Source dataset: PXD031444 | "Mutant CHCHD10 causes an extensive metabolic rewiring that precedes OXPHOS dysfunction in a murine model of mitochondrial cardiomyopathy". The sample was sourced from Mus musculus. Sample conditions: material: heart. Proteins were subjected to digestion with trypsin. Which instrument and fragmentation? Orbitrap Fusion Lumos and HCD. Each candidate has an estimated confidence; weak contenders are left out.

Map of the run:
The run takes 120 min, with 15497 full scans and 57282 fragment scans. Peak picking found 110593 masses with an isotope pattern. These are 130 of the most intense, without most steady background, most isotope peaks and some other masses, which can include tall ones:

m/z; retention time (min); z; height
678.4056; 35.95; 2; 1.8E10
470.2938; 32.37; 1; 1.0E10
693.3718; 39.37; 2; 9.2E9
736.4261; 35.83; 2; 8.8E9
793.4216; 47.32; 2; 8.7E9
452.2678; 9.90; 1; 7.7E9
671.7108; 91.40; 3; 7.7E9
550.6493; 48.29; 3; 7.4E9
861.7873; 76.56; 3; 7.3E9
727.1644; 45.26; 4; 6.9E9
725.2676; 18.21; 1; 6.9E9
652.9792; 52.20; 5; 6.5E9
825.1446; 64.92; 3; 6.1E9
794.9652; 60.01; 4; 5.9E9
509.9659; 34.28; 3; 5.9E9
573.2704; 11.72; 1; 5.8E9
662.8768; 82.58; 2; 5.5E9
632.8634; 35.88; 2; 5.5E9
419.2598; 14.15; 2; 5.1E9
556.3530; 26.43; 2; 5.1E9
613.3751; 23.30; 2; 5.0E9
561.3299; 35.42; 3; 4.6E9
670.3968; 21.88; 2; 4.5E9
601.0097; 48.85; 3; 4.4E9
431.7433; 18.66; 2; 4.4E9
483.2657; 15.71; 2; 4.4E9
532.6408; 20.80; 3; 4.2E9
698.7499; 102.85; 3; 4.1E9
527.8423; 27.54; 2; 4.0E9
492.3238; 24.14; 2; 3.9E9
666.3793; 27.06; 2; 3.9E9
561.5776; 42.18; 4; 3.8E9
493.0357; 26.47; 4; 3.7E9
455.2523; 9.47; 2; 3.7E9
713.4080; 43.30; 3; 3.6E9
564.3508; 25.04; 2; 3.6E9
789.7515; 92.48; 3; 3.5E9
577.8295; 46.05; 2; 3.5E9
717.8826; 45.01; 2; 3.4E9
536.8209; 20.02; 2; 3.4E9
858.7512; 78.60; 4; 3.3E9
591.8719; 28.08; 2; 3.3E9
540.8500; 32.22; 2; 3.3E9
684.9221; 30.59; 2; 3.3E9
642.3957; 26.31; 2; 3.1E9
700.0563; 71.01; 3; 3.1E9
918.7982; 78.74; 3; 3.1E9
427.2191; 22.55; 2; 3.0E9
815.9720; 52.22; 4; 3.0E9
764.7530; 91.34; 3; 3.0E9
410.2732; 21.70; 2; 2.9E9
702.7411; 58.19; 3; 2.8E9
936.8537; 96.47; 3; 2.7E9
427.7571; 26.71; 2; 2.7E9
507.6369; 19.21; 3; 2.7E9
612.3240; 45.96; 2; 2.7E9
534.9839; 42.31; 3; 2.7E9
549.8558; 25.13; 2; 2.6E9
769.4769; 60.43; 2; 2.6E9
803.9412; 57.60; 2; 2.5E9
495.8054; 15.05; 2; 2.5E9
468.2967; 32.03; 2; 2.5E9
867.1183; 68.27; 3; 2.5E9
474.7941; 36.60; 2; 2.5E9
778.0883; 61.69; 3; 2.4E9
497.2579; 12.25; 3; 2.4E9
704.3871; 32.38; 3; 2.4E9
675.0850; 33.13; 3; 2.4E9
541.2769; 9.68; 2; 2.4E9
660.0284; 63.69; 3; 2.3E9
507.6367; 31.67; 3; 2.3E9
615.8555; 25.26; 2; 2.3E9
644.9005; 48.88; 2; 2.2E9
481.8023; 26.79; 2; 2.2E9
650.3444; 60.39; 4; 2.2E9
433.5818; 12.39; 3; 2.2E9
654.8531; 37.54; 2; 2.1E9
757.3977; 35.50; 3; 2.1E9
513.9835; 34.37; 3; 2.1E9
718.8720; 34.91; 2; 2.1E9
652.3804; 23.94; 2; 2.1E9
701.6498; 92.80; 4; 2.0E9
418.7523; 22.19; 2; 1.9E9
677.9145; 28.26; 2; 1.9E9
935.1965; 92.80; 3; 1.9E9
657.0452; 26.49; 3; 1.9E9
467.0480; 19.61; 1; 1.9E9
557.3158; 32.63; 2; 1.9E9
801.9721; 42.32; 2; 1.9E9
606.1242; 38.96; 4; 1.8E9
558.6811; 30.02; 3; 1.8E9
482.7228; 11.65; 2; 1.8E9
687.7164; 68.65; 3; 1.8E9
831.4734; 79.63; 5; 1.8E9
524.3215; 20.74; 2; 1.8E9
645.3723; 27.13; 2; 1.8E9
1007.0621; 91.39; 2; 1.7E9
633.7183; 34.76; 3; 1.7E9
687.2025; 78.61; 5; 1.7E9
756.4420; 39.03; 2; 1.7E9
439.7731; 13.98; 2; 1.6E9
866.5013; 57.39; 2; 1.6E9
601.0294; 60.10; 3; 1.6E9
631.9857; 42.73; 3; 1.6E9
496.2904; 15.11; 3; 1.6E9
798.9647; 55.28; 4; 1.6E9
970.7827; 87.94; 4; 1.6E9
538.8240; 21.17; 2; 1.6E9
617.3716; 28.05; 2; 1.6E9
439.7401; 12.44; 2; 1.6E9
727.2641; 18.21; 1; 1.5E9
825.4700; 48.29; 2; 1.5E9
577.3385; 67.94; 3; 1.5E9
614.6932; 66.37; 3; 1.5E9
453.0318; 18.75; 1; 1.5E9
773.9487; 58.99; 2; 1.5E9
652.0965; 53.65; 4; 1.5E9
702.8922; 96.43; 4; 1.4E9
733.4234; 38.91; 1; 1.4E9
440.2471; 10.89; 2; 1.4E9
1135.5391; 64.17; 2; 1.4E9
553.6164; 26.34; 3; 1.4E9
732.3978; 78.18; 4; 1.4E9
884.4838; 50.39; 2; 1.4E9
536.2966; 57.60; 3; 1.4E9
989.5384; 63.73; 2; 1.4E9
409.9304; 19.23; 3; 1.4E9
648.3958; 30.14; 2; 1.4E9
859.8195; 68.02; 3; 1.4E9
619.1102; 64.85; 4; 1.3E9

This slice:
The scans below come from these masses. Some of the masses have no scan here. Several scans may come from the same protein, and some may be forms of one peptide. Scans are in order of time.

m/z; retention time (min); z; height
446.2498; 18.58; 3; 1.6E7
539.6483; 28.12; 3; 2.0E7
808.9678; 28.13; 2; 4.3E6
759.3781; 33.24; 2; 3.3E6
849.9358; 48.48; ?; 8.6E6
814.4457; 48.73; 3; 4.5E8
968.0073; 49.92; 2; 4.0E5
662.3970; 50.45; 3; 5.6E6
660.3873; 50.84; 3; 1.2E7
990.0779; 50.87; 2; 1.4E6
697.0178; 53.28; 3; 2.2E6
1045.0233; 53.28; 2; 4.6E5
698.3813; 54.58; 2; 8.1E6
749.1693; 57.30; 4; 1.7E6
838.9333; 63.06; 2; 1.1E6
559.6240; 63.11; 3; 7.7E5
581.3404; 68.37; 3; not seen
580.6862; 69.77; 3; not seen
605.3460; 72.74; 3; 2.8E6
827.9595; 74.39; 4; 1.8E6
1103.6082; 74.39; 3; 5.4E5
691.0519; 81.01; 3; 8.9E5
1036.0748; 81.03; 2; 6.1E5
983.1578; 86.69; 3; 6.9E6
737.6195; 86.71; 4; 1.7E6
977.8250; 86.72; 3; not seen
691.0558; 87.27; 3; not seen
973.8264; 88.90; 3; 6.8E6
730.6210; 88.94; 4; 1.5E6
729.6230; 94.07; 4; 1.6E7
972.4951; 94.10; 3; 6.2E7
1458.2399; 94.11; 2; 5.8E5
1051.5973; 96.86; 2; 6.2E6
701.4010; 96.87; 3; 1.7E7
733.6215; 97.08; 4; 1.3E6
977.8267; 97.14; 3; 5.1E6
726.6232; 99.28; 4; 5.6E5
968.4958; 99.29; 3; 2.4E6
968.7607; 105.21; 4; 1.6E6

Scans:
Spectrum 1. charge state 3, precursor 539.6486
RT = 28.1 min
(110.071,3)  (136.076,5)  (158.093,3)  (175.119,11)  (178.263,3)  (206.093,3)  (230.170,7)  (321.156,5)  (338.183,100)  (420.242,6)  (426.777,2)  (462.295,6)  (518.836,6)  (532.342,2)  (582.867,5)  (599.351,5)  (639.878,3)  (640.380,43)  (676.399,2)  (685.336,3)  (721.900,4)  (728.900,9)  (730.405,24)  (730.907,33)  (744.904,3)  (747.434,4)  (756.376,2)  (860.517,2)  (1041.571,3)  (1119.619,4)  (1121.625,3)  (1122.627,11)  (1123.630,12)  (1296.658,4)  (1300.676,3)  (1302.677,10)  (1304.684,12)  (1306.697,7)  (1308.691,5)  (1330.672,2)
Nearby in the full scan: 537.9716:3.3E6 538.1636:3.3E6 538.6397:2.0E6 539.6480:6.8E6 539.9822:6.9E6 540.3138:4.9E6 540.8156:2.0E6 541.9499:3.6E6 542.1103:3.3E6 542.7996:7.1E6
Proposed sequence: [TMTpro]-DK[TMTpro]ALQDYR
Reliability: secure, 99%
From: 26S proteasome regulatory subunit 10B (Psmc6, P62334)
Marked peaks:
136.076 imm(Y)
158.093 y1-NH3
175.119 y1
321.156 y2-NH3
338.183 y2
420.242 b1
426.777 b2^2+
462.295 b3^2+
518.836 b4^2+
582.867 b5^2+
599.351 y7^2+
640.380 b6^2+

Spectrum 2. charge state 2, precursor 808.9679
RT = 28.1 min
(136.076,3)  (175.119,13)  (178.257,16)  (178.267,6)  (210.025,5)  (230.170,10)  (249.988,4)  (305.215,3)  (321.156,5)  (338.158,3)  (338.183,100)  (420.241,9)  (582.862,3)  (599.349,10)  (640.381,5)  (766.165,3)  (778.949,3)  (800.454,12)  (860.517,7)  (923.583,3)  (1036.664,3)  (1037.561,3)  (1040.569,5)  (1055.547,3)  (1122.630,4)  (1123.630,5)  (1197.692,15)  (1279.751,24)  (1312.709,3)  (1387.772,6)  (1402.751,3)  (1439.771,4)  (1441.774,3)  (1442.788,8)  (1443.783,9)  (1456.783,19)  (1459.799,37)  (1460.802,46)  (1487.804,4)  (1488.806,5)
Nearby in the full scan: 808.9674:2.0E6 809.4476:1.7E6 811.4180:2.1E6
The same neutral mass as scan 1, in a different charge state and at about the same time. Shared peaks include that scan's b1, b5^2+, b6^2+, y1, y2 and y7^2+.
Proposed sequence: [TMTpro]-DK[TMTpro]ALQDYR
Reliability: secure, 99%
From: 26S proteasome regulatory subunit 10B (Psmc6, P62334)
Marked peaks:
136.076 imm(Y)
175.119 y1
305.215 cleaved tag
321.156 y2-NH3
338.183 y2
420.241 b1
582.862 b5^2+
599.349 y7^2+
640.381 b6^2+
800.454 prec-NH3^2+
923.583 b3
1036.664 b4
1197.692 y7
1279.751 b6

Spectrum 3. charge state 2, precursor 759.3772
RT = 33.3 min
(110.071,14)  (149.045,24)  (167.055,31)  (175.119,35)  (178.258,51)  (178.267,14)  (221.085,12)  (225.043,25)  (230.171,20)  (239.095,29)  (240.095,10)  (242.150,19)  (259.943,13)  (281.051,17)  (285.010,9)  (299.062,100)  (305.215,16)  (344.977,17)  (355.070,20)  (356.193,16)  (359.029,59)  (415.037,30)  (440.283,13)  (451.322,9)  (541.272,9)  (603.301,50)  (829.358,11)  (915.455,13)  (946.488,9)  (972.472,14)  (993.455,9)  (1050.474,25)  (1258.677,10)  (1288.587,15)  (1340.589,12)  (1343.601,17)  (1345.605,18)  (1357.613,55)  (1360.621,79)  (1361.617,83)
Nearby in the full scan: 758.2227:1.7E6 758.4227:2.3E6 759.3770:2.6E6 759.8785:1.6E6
Proposed sequence: [TMTpro]-YGFNEGHSFR
Reliability: secure, 99%
From: Large ribosomal subunit protein uL15m (Mrpl15, Q9CPR5)
Marked peaks:
110.071 imm(H)
175.119 y1
305.215 cleaved tag
440.283 a1
603.301 y5
829.358 y7-NH3
915.455 b5
972.472 b6
993.455 y8
1050.474 y9

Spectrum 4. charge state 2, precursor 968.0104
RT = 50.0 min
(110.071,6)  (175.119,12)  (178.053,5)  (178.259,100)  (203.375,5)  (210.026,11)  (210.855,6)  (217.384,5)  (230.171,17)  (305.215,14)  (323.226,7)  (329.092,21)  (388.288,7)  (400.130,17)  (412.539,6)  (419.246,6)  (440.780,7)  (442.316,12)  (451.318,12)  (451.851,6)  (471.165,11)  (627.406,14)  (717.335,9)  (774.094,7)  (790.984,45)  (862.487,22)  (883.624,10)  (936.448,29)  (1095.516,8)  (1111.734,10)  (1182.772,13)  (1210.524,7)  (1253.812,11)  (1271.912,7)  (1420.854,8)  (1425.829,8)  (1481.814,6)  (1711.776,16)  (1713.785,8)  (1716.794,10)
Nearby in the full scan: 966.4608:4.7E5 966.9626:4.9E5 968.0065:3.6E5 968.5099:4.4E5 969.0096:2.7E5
Proposed sequence: unknown

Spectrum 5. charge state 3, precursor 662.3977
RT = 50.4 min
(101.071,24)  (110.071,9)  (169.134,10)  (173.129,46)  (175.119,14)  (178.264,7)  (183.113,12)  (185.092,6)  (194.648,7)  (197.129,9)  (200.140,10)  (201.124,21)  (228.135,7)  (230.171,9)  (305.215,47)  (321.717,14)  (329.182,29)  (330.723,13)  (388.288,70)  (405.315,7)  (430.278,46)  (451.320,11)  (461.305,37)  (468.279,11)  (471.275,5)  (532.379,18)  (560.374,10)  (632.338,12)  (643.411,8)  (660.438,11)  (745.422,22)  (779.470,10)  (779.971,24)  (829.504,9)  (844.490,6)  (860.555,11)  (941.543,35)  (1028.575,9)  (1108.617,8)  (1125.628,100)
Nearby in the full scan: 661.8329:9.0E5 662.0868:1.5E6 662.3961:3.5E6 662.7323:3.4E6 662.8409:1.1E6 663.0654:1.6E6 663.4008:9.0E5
Proposed sequence: SLQVK[TMTpro]PSPVLSDGVVR
Reliability: secure, 99%
From: G-rich sequence factor 1 (Grsf1, Q8C5Q4)
Marked peaks:
101.071 imm(Q)
169.134 int PV-CO
173.129 a2
175.119 y1
183.113 b2-H2O
185.092 int PS
197.129 int PV
200.140 int QV-CO
201.124 b2
228.135 int QV
305.215 cleaved tag
329.182 b3
430.278 y4
471.275 y9^2+
532.379 int VK[TMTpro]
632.338 y6
660.438 int QVK[TMTpro]
745.422 y7
779.470 y12^2+
844.490 y8
860.555 b5
941.543 y9
1028.575 y10
1125.628 y11

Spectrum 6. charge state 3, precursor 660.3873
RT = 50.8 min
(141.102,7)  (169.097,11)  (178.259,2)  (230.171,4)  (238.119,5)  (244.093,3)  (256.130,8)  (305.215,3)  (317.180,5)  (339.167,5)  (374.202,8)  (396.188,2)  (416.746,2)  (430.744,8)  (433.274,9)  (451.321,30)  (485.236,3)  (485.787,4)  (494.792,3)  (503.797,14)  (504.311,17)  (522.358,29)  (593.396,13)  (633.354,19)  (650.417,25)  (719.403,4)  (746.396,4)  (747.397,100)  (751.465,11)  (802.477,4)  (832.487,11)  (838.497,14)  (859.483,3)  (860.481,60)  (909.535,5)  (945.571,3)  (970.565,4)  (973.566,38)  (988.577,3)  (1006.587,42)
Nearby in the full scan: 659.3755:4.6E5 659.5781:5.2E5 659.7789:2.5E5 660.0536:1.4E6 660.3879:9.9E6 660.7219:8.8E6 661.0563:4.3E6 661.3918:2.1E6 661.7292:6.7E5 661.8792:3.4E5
Proposed sequence: [TMTpro]-GAAQ[Deamidated]NIIPASTGAAK[TMTpro]
Reliability: secure, 99%
From: Glyceraldehyde-3-phosphate dehydrogenase (Gapdh, P16858)
Marked peaks:
141.102 int PA-CO
169.097 int PA
238.119 int PAS-H2O
244.093 int Q[Deamidated]N
256.130 int PAS
305.215 cleaved tag
433.274 b2
451.321 y1
485.236 int PASTGA
494.792 y8-H2O^2+
503.797 y8^2+
504.311 b3
522.358 y2
593.396 y3
633.354 b4
650.417 y4
719.403 a5
747.397 b5
751.465 y5
832.487 a6
838.497 y6
860.481 b6
909.535 y7
945.571 a7
973.566 b7
988.577 y8-H2O
1006.587 y8

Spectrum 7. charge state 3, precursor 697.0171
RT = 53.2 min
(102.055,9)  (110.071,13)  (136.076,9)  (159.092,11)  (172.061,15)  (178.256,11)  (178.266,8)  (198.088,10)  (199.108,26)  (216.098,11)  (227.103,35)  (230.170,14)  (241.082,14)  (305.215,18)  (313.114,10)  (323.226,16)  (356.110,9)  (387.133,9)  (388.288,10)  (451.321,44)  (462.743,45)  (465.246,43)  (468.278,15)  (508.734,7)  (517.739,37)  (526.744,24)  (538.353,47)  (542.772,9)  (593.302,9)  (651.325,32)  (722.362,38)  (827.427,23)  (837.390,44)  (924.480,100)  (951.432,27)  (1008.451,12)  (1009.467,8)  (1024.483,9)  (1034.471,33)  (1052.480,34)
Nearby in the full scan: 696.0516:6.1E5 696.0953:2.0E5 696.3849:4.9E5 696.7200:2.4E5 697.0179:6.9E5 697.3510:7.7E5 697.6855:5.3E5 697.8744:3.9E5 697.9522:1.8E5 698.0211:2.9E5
Proposed sequence: [TMTpro]-C[Carbamidomethyl]WADNTLPEC[Carbamidomethyl]SK[TMTpro]
Reliability: secure, 99%
From: Afamin (Afm, O89020)
Marked peaks:
102.055 imm(E)
159.092 imm(W)
198.088 int NT-H2O
199.108 int PE-CO
216.098 int NT
227.103 int PE
305.215 cleaved tag
387.133 int PEC[Carbamidomethyl]
451.321 y1
462.743 y5^2+
465.246 b1
538.353 y2
651.325 b2
722.362 b3
827.427 y4
837.390 b4
924.480 y5
951.432 b5
1024.483 a6
1034.471 b6-H2O
1052.480 b6

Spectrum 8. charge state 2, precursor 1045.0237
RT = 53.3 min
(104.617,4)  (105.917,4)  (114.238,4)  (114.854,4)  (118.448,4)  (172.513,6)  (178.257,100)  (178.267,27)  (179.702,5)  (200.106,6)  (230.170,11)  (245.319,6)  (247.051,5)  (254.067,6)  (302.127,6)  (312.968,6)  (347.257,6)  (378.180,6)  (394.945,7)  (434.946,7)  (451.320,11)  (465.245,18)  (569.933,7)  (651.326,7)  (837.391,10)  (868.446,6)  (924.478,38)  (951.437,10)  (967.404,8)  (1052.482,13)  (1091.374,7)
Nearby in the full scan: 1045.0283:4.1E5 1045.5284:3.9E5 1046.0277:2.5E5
The same neutral mass as scan 7, in a different charge state and at about the same time. Recurring here: scan 7's b1, b2, b4, b5, b6, y1 and y5.
Proposed sequence: [TMTpro]-C[Carbamidomethyl]WADNTLPEC[Carbamidomethyl]SK[TMTpro]
Reliability: secure, 99%
From: Afamin (Afm, O89020)
Marked peaks:
451.320 y1
465.245 b1
651.326 b2
837.391 b4
924.478 y5
951.437 b5
1052.482 b6

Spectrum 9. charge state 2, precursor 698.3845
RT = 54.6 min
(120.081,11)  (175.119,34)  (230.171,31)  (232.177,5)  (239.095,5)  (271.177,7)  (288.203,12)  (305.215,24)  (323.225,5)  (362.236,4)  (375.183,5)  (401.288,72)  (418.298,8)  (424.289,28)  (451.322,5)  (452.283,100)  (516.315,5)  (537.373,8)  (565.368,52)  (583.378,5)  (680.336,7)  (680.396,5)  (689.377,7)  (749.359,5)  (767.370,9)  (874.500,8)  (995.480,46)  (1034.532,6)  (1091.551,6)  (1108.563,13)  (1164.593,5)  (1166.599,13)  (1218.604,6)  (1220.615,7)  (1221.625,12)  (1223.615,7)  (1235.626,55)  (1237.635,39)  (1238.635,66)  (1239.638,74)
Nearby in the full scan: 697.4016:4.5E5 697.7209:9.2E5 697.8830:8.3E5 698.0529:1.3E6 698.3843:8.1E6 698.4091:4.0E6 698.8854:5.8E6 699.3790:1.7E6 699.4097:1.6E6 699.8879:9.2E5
Proposed sequence: [TMTpro]-GC[Carbamidomethyl]GTSLDLLR
Reliability: secure, 99%
From: Large ribosomal subunit protein uL15m (Mrpl15, Q9CPR5)
Marked peaks:
175.119 y1
271.177 y2-NH3
288.203 y2
305.215 cleaved tag
362.236 b1
401.288 y3
516.315 y4
680.336 b4
689.377 prec-H2O^2+
749.359 b5-H2O
767.370 b5
874.500 y8
995.480 b7
1034.532 y9
1108.563 b8

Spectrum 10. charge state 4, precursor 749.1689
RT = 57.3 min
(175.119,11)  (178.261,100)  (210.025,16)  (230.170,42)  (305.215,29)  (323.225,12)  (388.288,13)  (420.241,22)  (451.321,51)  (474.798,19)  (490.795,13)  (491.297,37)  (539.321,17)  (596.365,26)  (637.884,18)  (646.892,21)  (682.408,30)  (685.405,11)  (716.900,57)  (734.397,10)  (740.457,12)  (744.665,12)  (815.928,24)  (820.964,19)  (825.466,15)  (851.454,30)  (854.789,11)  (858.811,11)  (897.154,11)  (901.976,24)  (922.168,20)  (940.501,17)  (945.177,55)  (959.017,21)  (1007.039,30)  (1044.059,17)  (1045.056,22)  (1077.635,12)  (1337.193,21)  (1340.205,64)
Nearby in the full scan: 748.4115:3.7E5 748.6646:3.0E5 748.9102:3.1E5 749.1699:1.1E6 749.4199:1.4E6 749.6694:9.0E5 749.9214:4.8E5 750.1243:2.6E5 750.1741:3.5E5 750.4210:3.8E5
Proposed sequence: [TMTpro]-DK[TMTpro]EPLTAYNFEEQVNRK[TMTpro]
Reliability: secure, 99%
From: Multiple inositol polyphosphate phosphatase 1 (Minpp1, Q9Z2L6)
Marked peaks:
305.215 cleaved tag
420.241 b1
451.321 y1
474.798 y5^2+
491.297 b3^2+
539.321 y6^2+
596.365 b5^2+
637.884 b6-H2O^2+
646.892 b6^2+
682.408 b7^2+
734.397 y9^2+
744.665 prec-H2O^4+
815.928 y10^2+
820.964 b9^2+
851.454 y11^2+
858.811 y16^3+
901.976 y12^2+
959.017 b11^2+
1007.039 y14^2+
1077.635 y6

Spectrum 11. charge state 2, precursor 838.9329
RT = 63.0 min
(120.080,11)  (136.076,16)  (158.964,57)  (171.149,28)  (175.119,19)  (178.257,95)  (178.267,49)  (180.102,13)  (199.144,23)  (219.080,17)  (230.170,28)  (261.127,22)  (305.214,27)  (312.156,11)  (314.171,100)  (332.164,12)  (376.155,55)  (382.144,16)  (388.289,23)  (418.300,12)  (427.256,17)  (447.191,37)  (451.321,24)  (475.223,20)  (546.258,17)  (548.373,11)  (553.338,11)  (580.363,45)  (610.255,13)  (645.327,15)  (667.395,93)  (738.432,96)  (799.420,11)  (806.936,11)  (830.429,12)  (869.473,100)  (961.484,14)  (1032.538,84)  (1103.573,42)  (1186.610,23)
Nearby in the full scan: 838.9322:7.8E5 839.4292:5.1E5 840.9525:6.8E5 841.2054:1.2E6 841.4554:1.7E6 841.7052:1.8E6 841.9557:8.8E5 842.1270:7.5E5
Proposed sequence: VVDLM[Oxidation]AYMASK[TMTpro]E
Reliability: secure, 99%
From: Glyceraldehyde-3-phosphate dehydrogenase (Gapdh, P16858)
Marked peaks:
136.076 imm(Y)
171.149 a2
199.144 b2
219.080 int M[Oxidation]A
261.127 int LM[Oxidation]
305.214 cleaved tag
314.171 b3
332.164 int LM[Oxidation]A
376.155 int DLM[Oxidation]
382.144 int M[Oxidation]AY
427.256 b4
447.191 int DLM[Oxidation]A
475.223 int VDLM[Oxidation]
580.363 y2
645.327 b6
667.395 y3
738.432 y4
806.936 prec-CH4SO^2+
869.473 y5
1032.538 y6
1103.573 y7
1186.610 y8-CH4SO

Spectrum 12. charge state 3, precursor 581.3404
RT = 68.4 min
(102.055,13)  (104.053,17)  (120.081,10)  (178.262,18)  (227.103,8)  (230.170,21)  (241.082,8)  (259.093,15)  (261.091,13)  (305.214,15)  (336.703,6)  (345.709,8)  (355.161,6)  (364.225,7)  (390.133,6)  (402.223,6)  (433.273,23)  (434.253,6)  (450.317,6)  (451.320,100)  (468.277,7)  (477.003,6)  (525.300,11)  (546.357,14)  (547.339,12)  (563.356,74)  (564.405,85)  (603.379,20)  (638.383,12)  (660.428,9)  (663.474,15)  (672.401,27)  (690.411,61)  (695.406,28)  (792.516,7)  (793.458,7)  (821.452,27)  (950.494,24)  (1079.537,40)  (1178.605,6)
Proposed sequence: [TMTpro]-QLGSMEEVLK[TMTpro]
Reliability: secure, 99%
From: Fibroleukin (Fgl2, P12804)
Marked peaks:
102.055 imm(E)
104.053 imm(M)
241.082 int EE-H2O
259.093 int EE
261.091 int ME
305.214 cleaved tag
390.133 int MEE
433.273 b1
451.320 y1
546.357 b2
564.405 y2
603.379 b3
663.474 y3
672.401 b4-H2O
690.411 b4
792.516 y4
793.458 a5
821.452 b5
950.494 b6
1079.537 b7
1178.605 b8

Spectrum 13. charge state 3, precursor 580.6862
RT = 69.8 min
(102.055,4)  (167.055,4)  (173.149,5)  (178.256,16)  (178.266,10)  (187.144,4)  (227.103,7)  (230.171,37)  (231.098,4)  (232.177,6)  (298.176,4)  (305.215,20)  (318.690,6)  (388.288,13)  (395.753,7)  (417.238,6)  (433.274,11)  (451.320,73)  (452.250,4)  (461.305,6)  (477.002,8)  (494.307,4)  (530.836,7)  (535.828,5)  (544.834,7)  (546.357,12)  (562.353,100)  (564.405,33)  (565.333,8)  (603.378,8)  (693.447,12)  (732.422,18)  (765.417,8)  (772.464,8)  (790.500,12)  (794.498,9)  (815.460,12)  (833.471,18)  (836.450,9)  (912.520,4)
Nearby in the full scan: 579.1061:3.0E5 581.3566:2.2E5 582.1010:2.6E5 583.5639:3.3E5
Proposed sequence: [TMTpro]-QLGETLTELK[TMTpro]
Reliability: secure, 99%
From: SRC kinase signaling inhibitor 1 (Srcin1, Q9QWI6)
Marked peaks:
102.055 imm(E)
305.215 cleaved tag
433.274 b1
451.320 y1
546.357 b2
564.405 y2
603.378 b3
693.447 y3
732.422 b4
794.498 y4
815.460 b5-H2O
833.471 b5

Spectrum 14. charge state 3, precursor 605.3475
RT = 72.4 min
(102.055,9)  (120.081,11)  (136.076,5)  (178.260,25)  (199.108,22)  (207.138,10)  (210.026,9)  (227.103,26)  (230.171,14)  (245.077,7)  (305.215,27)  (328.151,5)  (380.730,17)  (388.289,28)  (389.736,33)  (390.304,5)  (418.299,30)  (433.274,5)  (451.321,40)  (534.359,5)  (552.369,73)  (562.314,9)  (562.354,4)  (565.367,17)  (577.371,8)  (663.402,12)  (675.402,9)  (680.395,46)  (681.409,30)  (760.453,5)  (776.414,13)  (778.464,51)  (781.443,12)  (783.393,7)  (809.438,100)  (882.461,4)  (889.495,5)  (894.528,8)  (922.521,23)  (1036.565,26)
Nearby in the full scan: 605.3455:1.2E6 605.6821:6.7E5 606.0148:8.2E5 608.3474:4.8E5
Proposed sequence: [TMTpro]-LFDEINPETK[TMTpro]
Reliability: secure, 99%
From: Protein Z-dependent protease inhibitor (Serpina10, Q8R121)
Marked peaks:
102.055 imm(E)
120.081 imm(F)
199.108 int PE-CO
227.103 int PE
245.077 int DE
305.215 cleaved tag
328.151 int PET
380.730 y4-H2O^2+
389.736 y4^2+
390.304 a1
418.299 b1
451.321 y1
534.359 y2-H2O
552.369 y2
565.367 b2
663.402 y3-H2O
680.395 b3
681.409 y3
760.453 y4-H2O
778.464 y4
781.443 a4
809.438 b4
894.528 a5
922.521 b5
1036.565 b6

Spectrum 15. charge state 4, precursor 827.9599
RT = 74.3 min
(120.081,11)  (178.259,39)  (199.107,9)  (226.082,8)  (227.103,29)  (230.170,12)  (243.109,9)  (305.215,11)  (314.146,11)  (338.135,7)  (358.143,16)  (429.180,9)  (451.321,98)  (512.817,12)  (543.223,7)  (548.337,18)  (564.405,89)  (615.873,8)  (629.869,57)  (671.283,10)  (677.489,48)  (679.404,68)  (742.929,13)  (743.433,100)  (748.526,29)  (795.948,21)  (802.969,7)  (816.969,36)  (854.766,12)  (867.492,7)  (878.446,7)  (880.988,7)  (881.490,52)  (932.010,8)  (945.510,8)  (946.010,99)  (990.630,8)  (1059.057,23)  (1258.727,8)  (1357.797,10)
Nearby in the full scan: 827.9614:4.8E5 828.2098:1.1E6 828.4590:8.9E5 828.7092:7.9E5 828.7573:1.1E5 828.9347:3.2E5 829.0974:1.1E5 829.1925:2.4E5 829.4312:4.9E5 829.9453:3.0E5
Proposed sequence: [TMTpro]-K[TMTpro]TGEAYVQFEEPEMANQALLK[TMTpro]
Reliability: secure, 99%
From: G-rich sequence factor 1 (Grsf1, Q8C5Q4)
Marked peaks:
120.081 imm(F)
199.107 int EP-CO
227.103 int EP
243.109 int NQ
305.215 cleaved tag
314.146 int ANQ
358.143 int PEM
429.180 int PEMA
451.321 y1
512.817 b4^2+
543.223 int PEMAN
548.337 b5^2+
564.405 y2
629.869 b6^2+
671.283 int PEMANQ
677.489 y3
679.404 b7^2+
743.433 b8^2+
748.526 y4
816.969 b9^2+
881.490 b10^2+
946.010 b11^2+
990.630 y6
1059.057 b13^2+
1258.727 b6
1357.797 b7

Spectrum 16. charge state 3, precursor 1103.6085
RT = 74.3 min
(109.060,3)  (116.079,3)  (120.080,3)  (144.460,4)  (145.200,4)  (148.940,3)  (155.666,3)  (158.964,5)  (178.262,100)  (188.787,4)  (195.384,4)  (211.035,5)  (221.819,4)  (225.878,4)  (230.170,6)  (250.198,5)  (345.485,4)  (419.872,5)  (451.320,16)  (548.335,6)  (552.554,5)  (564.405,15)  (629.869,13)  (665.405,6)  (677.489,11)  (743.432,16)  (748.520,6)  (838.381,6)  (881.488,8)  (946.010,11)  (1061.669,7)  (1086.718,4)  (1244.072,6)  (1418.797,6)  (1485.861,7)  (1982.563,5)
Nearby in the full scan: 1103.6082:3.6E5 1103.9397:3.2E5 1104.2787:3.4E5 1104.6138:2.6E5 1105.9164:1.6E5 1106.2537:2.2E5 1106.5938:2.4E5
Same neutral mass as scan 15, in a different charge state and at about the same time. Recurring here: scan 15's b6^2+, b8^2+, b10^2+, b11^2+, y1, y2, y3 and y4.
Proposed sequence: [TMTpro]-K[TMTpro]TGEAYVQFEEPEMANQALLK[TMTpro]
Reliability: secure, 99%
From: G-rich sequence factor 1 (Grsf1, Q8C5Q4)
Marked peaks:
120.080 imm(F)
451.320 y1
548.335 b5^2+
564.405 y2
629.869 b6^2+
677.489 y3
743.432 b8^2+
748.520 y4
881.488 b10^2+
946.010 b11^2+
1061.669 y7
1418.797 y10
1485.861 b8

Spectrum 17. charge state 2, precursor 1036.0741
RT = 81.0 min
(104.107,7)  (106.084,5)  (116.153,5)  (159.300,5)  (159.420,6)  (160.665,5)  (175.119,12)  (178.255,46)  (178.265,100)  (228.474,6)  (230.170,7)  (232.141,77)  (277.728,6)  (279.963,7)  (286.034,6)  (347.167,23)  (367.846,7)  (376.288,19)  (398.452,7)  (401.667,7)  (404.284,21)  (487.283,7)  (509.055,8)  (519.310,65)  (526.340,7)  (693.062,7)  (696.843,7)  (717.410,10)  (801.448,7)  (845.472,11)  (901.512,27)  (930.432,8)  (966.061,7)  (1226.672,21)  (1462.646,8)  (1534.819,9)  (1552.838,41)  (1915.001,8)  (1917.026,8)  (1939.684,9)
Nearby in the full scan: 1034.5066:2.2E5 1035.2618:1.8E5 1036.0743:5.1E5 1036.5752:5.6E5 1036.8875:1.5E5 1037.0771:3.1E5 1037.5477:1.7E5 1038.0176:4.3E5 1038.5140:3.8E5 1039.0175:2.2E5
Proposed sequence: [TMTpro]-VDPTQPIDLTQLVN[Deamidated]GR
Reliability: secure, 99%
From: Large ribosomal subunit protein uL15m (Mrpl15, Q9CPR5)
Marked peaks:
175.119 y1
232.141 y2
347.167 y3
376.288 a1
404.284 b1
519.310 b2
717.410 b4
845.472 b5
901.512 y8
1226.672 y11
1534.819 y14-H2O
1552.838 y14

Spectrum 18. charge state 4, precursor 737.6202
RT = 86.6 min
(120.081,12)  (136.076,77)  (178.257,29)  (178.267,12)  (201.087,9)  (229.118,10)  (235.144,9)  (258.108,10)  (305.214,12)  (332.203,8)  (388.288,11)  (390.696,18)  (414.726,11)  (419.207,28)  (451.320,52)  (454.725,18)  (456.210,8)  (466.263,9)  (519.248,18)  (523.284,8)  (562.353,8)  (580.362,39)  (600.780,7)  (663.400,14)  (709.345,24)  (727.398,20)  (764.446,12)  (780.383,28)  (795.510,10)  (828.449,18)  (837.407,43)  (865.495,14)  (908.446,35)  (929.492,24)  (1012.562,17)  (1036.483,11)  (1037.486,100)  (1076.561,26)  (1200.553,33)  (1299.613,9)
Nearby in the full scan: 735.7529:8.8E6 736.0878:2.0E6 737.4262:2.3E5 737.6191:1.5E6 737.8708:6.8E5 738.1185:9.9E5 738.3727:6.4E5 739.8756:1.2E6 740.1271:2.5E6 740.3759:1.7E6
Proposed sequence: [TMTpro]-W[Dioxidation]GEAGAEYVVESTGVFTTM[Oxidation]EK[TMTpro]
Reliability: probable, 90%
From: Glyceraldehyde-3-phosphate dehydrogenase (Gapdh, P16858)
Marked peaks:
120.081 imm(F)
136.076 imm(Y)
201.087 int EA
229.118 int VE
258.108 int GEA
305.214 cleaved tag
414.726 y4^2+
451.320 y1
523.284 b1
562.353 y2-H2O
580.362 y2
663.400 y3-CH4SO
709.345 b3
727.398 y3
764.446 y4-CH4SO
780.383 b4
828.449 y4
837.407 b5
865.495 y5-CH4SO
908.446 b6
929.492 y5
1012.562 y6-CH4SO
1037.486 b7
1076.561 y6
1200.553 b8
1299.613 b9

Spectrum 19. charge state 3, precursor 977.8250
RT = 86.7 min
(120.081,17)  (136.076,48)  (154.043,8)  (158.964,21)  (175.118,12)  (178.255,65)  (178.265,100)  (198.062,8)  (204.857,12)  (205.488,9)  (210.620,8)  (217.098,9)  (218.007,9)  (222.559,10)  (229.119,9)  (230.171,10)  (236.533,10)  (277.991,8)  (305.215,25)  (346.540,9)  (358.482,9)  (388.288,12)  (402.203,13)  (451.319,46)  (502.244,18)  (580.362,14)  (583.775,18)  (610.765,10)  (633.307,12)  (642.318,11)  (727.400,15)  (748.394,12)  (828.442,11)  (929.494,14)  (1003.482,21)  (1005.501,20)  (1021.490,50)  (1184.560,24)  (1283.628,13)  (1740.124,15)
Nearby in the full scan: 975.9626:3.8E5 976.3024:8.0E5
Proposed sequence: no reliable match

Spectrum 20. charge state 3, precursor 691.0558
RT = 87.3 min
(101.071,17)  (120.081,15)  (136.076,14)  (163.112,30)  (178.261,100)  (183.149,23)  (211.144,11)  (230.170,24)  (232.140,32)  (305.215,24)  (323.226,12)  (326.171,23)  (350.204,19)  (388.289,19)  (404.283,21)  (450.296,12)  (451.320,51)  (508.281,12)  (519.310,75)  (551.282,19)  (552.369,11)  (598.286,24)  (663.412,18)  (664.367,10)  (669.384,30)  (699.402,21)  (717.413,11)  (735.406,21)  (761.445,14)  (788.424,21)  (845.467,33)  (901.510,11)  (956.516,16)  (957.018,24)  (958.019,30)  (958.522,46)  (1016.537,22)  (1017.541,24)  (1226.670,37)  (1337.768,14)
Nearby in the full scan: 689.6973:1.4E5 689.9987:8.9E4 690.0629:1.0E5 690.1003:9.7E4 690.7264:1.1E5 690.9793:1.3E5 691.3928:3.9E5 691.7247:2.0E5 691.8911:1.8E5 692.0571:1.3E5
The same neutral mass as scan 17, at another charge, but 6 min later. The peaks in common include that scan's b1, b2, b4, b5, y2, y8 and y11.
Proposed sequence: [TMTpro]-VDPTQPIDLTQLVN[Deamidated]GR
Reliability: favoured, 75%
Close rivals: [TMTpro]-VDPTQPIDLTQ[Deamidated]LVNGR (outside chance, 10%)
From: Large ribosomal subunit protein uL15m (Mrpl15, Q9CPR5)
Marked peaks for the first candidate:
101.071 imm(Q)
232.140 y2
305.215 cleaved tag
326.171 int PID
404.283 b1
519.310 b2
699.402 b4-H2O
717.413 b4
788.424 y7
845.467 b5
901.510 y8
1016.537 y9
1017.541 y9 13C
1226.670 y11

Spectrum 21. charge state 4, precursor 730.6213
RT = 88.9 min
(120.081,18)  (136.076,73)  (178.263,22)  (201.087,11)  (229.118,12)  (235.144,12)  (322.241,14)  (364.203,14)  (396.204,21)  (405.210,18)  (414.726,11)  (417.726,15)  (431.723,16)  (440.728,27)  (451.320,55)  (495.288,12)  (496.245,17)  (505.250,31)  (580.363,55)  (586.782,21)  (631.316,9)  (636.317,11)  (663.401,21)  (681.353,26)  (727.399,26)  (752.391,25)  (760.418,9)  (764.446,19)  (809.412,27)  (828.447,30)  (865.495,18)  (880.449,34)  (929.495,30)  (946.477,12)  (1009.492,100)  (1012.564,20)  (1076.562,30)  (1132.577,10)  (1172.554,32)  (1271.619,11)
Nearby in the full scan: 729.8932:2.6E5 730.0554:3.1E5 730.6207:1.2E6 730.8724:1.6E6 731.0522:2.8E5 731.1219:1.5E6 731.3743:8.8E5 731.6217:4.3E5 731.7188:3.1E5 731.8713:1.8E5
Against scan 18, this peptide measures about 28.00 Da lighter. Shared peaks include that scan's y1, y2, y3, y4, y4^2+, y5 and y6. Shifted by that mass: scan 18's b1 to 495.288, b3 to 681.353, b4 to 752.391, b5 to 809.412, b6 to 880.449.
Proposed sequence: [TMTpro]-W[Trp->Kynurenin]GEAGAEYVVESTGVFTTM[Oxidation]EK[TMTpro]
Reliability: probable, 90%
From: Glyceraldehyde-3-phosphate dehydrogenase (Gapdh, P16858)
Marked peaks:
120.081 imm(F)
136.076 imm(Y)
201.087 int EA
229.118 int VE
364.203 y3^2+
414.726 y4^2+
451.320 y1
495.288 b1
580.363 y2
663.401 y3-CH4SO
681.353 b3
727.399 y3
752.391 b4
764.446 y4-CH4SO
809.412 b5
828.447 y4
865.495 y5-CH4SO
880.449 b6
929.495 y5
1009.492 b7
1012.564 y6-CH4SO
1076.562 y6
1172.554 b8
1271.619 b9

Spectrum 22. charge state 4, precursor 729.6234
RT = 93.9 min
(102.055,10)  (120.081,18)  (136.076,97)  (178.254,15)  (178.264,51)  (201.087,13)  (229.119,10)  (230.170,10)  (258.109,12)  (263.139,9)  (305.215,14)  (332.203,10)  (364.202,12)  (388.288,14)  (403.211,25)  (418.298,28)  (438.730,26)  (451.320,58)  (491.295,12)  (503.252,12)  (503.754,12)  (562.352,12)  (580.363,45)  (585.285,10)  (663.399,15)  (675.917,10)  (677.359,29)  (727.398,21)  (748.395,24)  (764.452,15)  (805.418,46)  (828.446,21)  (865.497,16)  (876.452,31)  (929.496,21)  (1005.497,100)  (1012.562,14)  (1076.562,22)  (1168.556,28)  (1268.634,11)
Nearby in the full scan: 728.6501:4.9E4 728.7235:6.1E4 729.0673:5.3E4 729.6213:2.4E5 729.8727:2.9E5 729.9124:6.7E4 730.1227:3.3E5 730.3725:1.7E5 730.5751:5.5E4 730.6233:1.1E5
Against scan 21, the neutral mass is about 3.99 Da lighter. Recurring here: that scan's y1, y2, y3, y3^2+, y4, y5 and y6. Moved by the same mass: scan 21's b1 to 491.295, b3 to 677.359, b4 to 748.395, b5 to 805.418, b6 to 876.452.
Proposed sequence: [TMTpro]-WGEAGAEYVVESTGVFTTM[Oxidation]EK[TMTpro]
Reliability: secure, 99%
From: Glyceraldehyde-3-phosphate dehydrogenase (Gapdh, P16858)
Marked peaks:
102.055 imm(E)
120.081 imm(F)
136.076 imm(Y)
201.087 int EA
229.119 int VE
258.109 int GEA
263.139 int YV
305.215 cleaved tag
332.203 y3-CH4SO^2+
364.202 y3^2+
451.320 y1
491.295 b1
562.352 y2-H2O
580.363 y2
663.399 y3-CH4SO
677.359 b3
727.398 y3
748.395 b4
764.452 y4-CH4SO
805.418 b5
828.446 y4
865.497 y5-CH4SO
876.452 b6
929.496 y5
1005.497 b7
1012.562 y6-CH4SO
1076.562 y6
1168.556 b8

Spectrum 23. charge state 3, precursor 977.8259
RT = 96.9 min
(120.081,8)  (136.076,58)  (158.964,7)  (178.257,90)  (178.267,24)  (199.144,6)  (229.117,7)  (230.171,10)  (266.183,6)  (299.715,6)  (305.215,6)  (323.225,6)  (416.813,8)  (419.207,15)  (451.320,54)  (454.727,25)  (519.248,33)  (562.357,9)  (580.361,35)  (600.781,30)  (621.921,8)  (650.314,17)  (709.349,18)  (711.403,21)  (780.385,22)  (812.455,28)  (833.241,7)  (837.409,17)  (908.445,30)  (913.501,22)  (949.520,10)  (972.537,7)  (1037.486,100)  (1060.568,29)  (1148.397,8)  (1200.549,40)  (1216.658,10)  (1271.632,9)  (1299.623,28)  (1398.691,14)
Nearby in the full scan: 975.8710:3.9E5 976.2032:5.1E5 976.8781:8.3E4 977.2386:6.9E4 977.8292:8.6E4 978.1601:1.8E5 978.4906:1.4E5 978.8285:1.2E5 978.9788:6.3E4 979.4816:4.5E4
Compared with scan 18, this peptide measures about 16.00 Da lighter. The peaks in common include scan 18's b4, b5, b6, b7, b8, b9, y1 and y2. Shifted by that mass: scan 18's y3 to 711.403, y4 to 812.455, y5 to 913.501, y6 to 1060.568.
Proposed sequence: [TMTpro]-W[Dioxidation]GEAGAEYVVESTGVFTTMEK[TMTpro]
Reliability: probable, 85%
From: Glyceraldehyde-3-phosphate dehydrogenase (Gapdh, P16858)
Marked peaks:
120.081 imm(F)
136.076 imm(Y)
199.144 int VV
229.117 int VE
305.215 cleaved tag
451.320 y1
562.357 y2-H2O
580.361 y2
709.349 b3
711.403 y3
780.385 b4
812.455 y4
837.409 b5
908.445 b6
913.501 y5
1037.486 b7
1060.568 y6
1200.549 b8
1216.658 y8
1271.632 a9
1299.623 b9
1398.691 b10

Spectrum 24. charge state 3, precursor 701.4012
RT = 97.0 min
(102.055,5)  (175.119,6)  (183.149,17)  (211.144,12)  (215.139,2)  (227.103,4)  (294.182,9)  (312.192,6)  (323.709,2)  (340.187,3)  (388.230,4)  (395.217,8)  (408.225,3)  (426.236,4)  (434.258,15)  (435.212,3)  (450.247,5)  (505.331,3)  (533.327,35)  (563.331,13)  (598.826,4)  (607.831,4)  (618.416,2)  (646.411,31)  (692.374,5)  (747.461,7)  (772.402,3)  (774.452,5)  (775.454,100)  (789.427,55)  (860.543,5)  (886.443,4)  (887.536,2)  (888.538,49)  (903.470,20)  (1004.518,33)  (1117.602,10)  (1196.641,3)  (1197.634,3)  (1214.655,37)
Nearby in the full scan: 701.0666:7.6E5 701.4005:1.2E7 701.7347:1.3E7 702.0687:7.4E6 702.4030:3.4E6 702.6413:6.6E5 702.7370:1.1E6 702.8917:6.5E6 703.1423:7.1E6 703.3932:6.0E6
Proposed sequence: [TMTpro]-EVIELPLTNPELFQR
Reliability: secure, 99%
From: 26S proteasome regulatory subunit 10B (Psmc6, P62334)
Marked peaks:
102.055 imm(E)
175.119 y1
183.149 int LP-CO
211.144 int LP
215.139 int LT
227.103 int PE
294.182 int PLT-H2O
312.192 int PLT
340.187 int ELP
395.217 y6^2+
426.236 int PLTN
434.258 b1
450.247 y3
505.331 a2
533.327 b2
563.331 y4
598.826 y10-H2O^2+
607.831 y10^2+
618.416 a3
646.411 b3
692.374 y5
747.461 a4
772.402 y6-NH3
775.454 b4
789.427 y6
860.543 a5
886.443 y7-NH3
888.538 b5
903.470 y7
1004.518 y8
1117.602 y9
1196.641 y10-H2O
1197.634 y10-NH3
1214.655 y10

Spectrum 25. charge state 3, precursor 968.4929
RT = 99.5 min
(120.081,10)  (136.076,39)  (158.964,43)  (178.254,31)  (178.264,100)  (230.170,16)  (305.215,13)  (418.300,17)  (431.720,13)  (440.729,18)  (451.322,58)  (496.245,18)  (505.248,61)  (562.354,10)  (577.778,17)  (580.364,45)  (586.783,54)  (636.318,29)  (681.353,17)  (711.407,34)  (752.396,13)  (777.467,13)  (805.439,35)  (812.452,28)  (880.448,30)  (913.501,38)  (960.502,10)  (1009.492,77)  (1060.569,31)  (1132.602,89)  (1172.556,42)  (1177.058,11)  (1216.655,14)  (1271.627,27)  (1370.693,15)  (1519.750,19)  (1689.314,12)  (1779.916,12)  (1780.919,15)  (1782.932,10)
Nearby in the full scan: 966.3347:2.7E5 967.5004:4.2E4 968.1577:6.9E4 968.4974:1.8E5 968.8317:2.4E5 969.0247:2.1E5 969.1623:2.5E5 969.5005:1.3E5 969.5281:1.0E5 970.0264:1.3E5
Against scan 21, this peptide measures about 16.00 Da lighter. Recurring here: that scan's b3, b4, b6, b7, b8, b9, y1 and y2. Moved by the same mass: that scan's y3 to 711.407, y4 to 812.452, y5 to 913.501, y6 to 1060.569.
Proposed sequence: [TMTpro]-W[Trp->Kynurenin]GEAGAEYVVESTGVFTTMEK[TMTpro]
Reliability: probable, 85%
From: Glyceraldehyde-3-phosphate dehydrogenase (Gapdh, P16858)
Marked peaks:
120.081 imm(F)
136.076 imm(Y)
305.215 cleaved tag
451.322 y1
562.354 y2-H2O
580.364 y2
681.353 b3
711.407 y3
752.396 b4
812.452 y4
880.448 b6
913.501 y5
1009.492 b7
1060.569 y6
1172.556 b8
1216.655 y8
1271.627 b9
1370.693 b10

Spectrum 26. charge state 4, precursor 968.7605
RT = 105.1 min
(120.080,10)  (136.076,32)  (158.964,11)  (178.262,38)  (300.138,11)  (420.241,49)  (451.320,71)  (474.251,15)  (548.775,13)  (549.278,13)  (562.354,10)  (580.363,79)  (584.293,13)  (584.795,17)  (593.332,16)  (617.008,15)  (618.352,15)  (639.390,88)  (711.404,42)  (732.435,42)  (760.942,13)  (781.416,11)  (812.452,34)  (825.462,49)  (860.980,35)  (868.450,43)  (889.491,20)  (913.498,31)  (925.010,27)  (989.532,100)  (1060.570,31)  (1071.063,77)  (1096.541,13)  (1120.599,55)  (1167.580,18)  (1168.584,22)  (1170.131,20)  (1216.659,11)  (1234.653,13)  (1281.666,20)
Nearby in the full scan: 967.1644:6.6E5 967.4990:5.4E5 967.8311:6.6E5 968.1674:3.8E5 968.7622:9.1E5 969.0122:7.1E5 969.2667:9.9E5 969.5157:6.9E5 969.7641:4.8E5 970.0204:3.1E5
Compared with scan 23, the neutral mass is about 940.56 Da heavier. The peaks in common include that scan's y1, y2, y3, y4, y5, y6 and y8.
Proposed sequence: [TMTpro]-DPTNIK[TMTpro]WGEAGAEYVVESTGVFTTMEK[TMTpro]
Reliability: secure, 99%
From: Glyceraldehyde-3-phosphate dehydrogenase (Gapdh, P16858)
Marked peaks:
120.080 imm(F)
136.076 imm(Y)
420.241 b1
451.320 y1
562.354 y2-H2O
580.363 y2
639.390 b6^2+
711.404 y3
732.435 b7^2+
760.942 b8^2+
812.452 y4
825.462 b9^2+
860.980 b10^2+
889.491 b11^2+
913.498 y5
925.010 b12^2+
989.532 b13^2+
1060.570 y6
1071.063 b14^2+
1120.599 b15^2+
1167.580 y19-H2O^2+
1170.131 b16^2+
1216.659 y8
1234.653 b17^2+

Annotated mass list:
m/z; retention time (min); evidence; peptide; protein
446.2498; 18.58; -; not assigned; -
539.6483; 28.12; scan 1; [TMTpro]-DK[TMTpro]ALQDYR; Psmc6
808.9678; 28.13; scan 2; [TMTpro]-DK[TMTpro]ALQDYR; Psmc6
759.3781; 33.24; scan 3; [TMTpro]-YGFNEGHSFR; Mrpl15
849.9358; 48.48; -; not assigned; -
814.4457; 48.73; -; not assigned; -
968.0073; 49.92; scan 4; not assigned; -
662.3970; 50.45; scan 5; SLQVK[TMTpro]PSPVLSDGVVR; Grsf1
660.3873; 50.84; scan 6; [TMTpro]-GAAQ[Deamidated]NIIPASTGAAK[TMTpro]; Gapdh
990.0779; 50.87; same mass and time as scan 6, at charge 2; [TMTpro]-GAAQ[Deamidated]NIIPASTGAAK[TMTpro]; Gapdh
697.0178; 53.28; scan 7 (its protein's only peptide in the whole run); [TMTpro]-C[Carbamidomethyl]WADNTLPEC[Carbamidomethyl]SK[TMTpro]; Afm (rests on one peptide)
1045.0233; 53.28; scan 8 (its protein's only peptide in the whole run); [TMTpro]-C[Carbamidomethyl]WADNTLPEC[Carbamidomethyl]SK[TMTpro]; Afm (rests on one peptide)
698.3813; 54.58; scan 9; [TMTpro]-GC[Carbamidomethyl]GTSLDLLR; Mrpl15
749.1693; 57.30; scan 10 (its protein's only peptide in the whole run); [TMTpro]-DK[TMTpro]EPLTAYNFEEQVNRK[TMTpro]; Minpp1 (rests on one peptide)
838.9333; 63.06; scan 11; VVDLM[Oxidation]AYMASK[TMTpro]E; Gapdh
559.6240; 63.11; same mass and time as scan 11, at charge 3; VVDLM[Oxidation]AYMASK[TMTpro]E; Gapdh
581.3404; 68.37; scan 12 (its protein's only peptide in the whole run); [TMTpro]-QLGSMEEVLK[TMTpro]; Fgl2 (rests on one peptide)
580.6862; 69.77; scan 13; [TMTpro]-QLGETLTELK[TMTpro]; Srcin1
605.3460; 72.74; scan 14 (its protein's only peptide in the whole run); [TMTpro]-LFDEINPETK[TMTpro]; Serpina10 (rests on one peptide)
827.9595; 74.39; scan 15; [TMTpro]-K[TMTpro]TGEAYVQFEEPEMANQALLK[TMTpro]; Grsf1
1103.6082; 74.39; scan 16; [TMTpro]-K[TMTpro]TGEAYVQFEEPEMANQALLK[TMTpro]; Grsf1
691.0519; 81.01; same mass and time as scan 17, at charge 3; [TMTpro]-VDPTQPIDLTQLVN[Deamidated]GR; Mrpl15
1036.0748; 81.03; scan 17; [TMTpro]-VDPTQPIDLTQLVN[Deamidated]GR; Mrpl15
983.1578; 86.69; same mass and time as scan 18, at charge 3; [TMTpro]-W[Dioxidation]GEAGAEYVVESTGVFTTM[Oxidation]EK[TMTpro]; Gapdh
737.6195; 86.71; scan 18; [TMTpro]-W[Dioxidation]GEAGAEYVVESTGVFTTM[Oxidation]EK[TMTpro]; Gapdh
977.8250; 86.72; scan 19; not assigned; -
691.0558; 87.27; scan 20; [TMTpro]-VDPTQPIDLTQLVN[Deamidated]GR (site uncertain); Mrpl15
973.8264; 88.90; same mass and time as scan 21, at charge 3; [TMTpro]-W[Trp->Kynurenin]GEAGAEYVVESTGVFTTM[Oxidation]EK[TMTpro]; Gapdh
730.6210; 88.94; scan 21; [TMTpro]-W[Trp->Kynurenin]GEAGAEYVVESTGVFTTM[Oxidation]EK[TMTpro]; Gapdh
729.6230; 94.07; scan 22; [TMTpro]-WGEAGAEYVVESTGVFTTM[Oxidation]EK[TMTpro]; Gapdh
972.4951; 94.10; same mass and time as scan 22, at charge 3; [TMTpro]-WGEAGAEYVVESTGVFTTM[Oxidation]EK[TMTpro]; Gapdh
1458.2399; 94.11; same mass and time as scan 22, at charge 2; [TMTpro]-WGEAGAEYVVESTGVFTTM[Oxidation]EK[TMTpro]; Gapdh
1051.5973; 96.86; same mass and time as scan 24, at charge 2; [TMTpro]-EVIELPLTNPELFQR; Psmc6
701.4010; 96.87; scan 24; [TMTpro]-EVIELPLTNPELFQR; Psmc6
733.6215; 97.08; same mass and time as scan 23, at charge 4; [TMTpro]-W[Dioxidation]GEAGAEYVVESTGVFTTMEK[TMTpro]; Gapdh
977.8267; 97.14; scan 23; [TMTpro]-W[Dioxidation]GEAGAEYVVESTGVFTTMEK[TMTpro]; Gapdh
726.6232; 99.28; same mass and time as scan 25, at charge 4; [TMTpro]-W[Trp->Kynurenin]GEAGAEYVVESTGVFTTMEK[TMTpro]; Gapdh
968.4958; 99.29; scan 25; [TMTpro]-W[Trp->Kynurenin]GEAGAEYVVESTGVFTTMEK[TMTpro]; Gapdh
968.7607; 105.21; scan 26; [TMTpro]-DPTNIK[TMTpro]WGEAGAEYVVESTGVFTTMEK[TMTpro]; Gapdh

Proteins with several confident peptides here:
- Scans 1, 2 and 24: 2 peptides of 26S proteasome regulatory subunit 10B (Psmc6, P62334). These scans cover residues 6-13 and 147-161 of its 389 residues.
- Scans 3, 9, 17 and 20: 3 peptides of Large ribosomal subunit protein uL15m (Mrpl15, Q9CPR5). These scans cover residues 7-16, 80-89 and 109-124 of its 295 residues.
- Scans 5, 15 and 16: 2 peptides of G-rich sequence factor 1 (Grsf1, Q8C5Q4). These scans cover residues 237-252 and 288-308 of its 479 residues.
- Scans 6, 11, 18, 21, 22, 23, 25 and 26: 4 peptides of Glyceraldehyde-3-phosphate dehydrogenase (Gapdh, P16858). These scans cover residues 79-105, 199-213 and 322-333 of its 333 residues.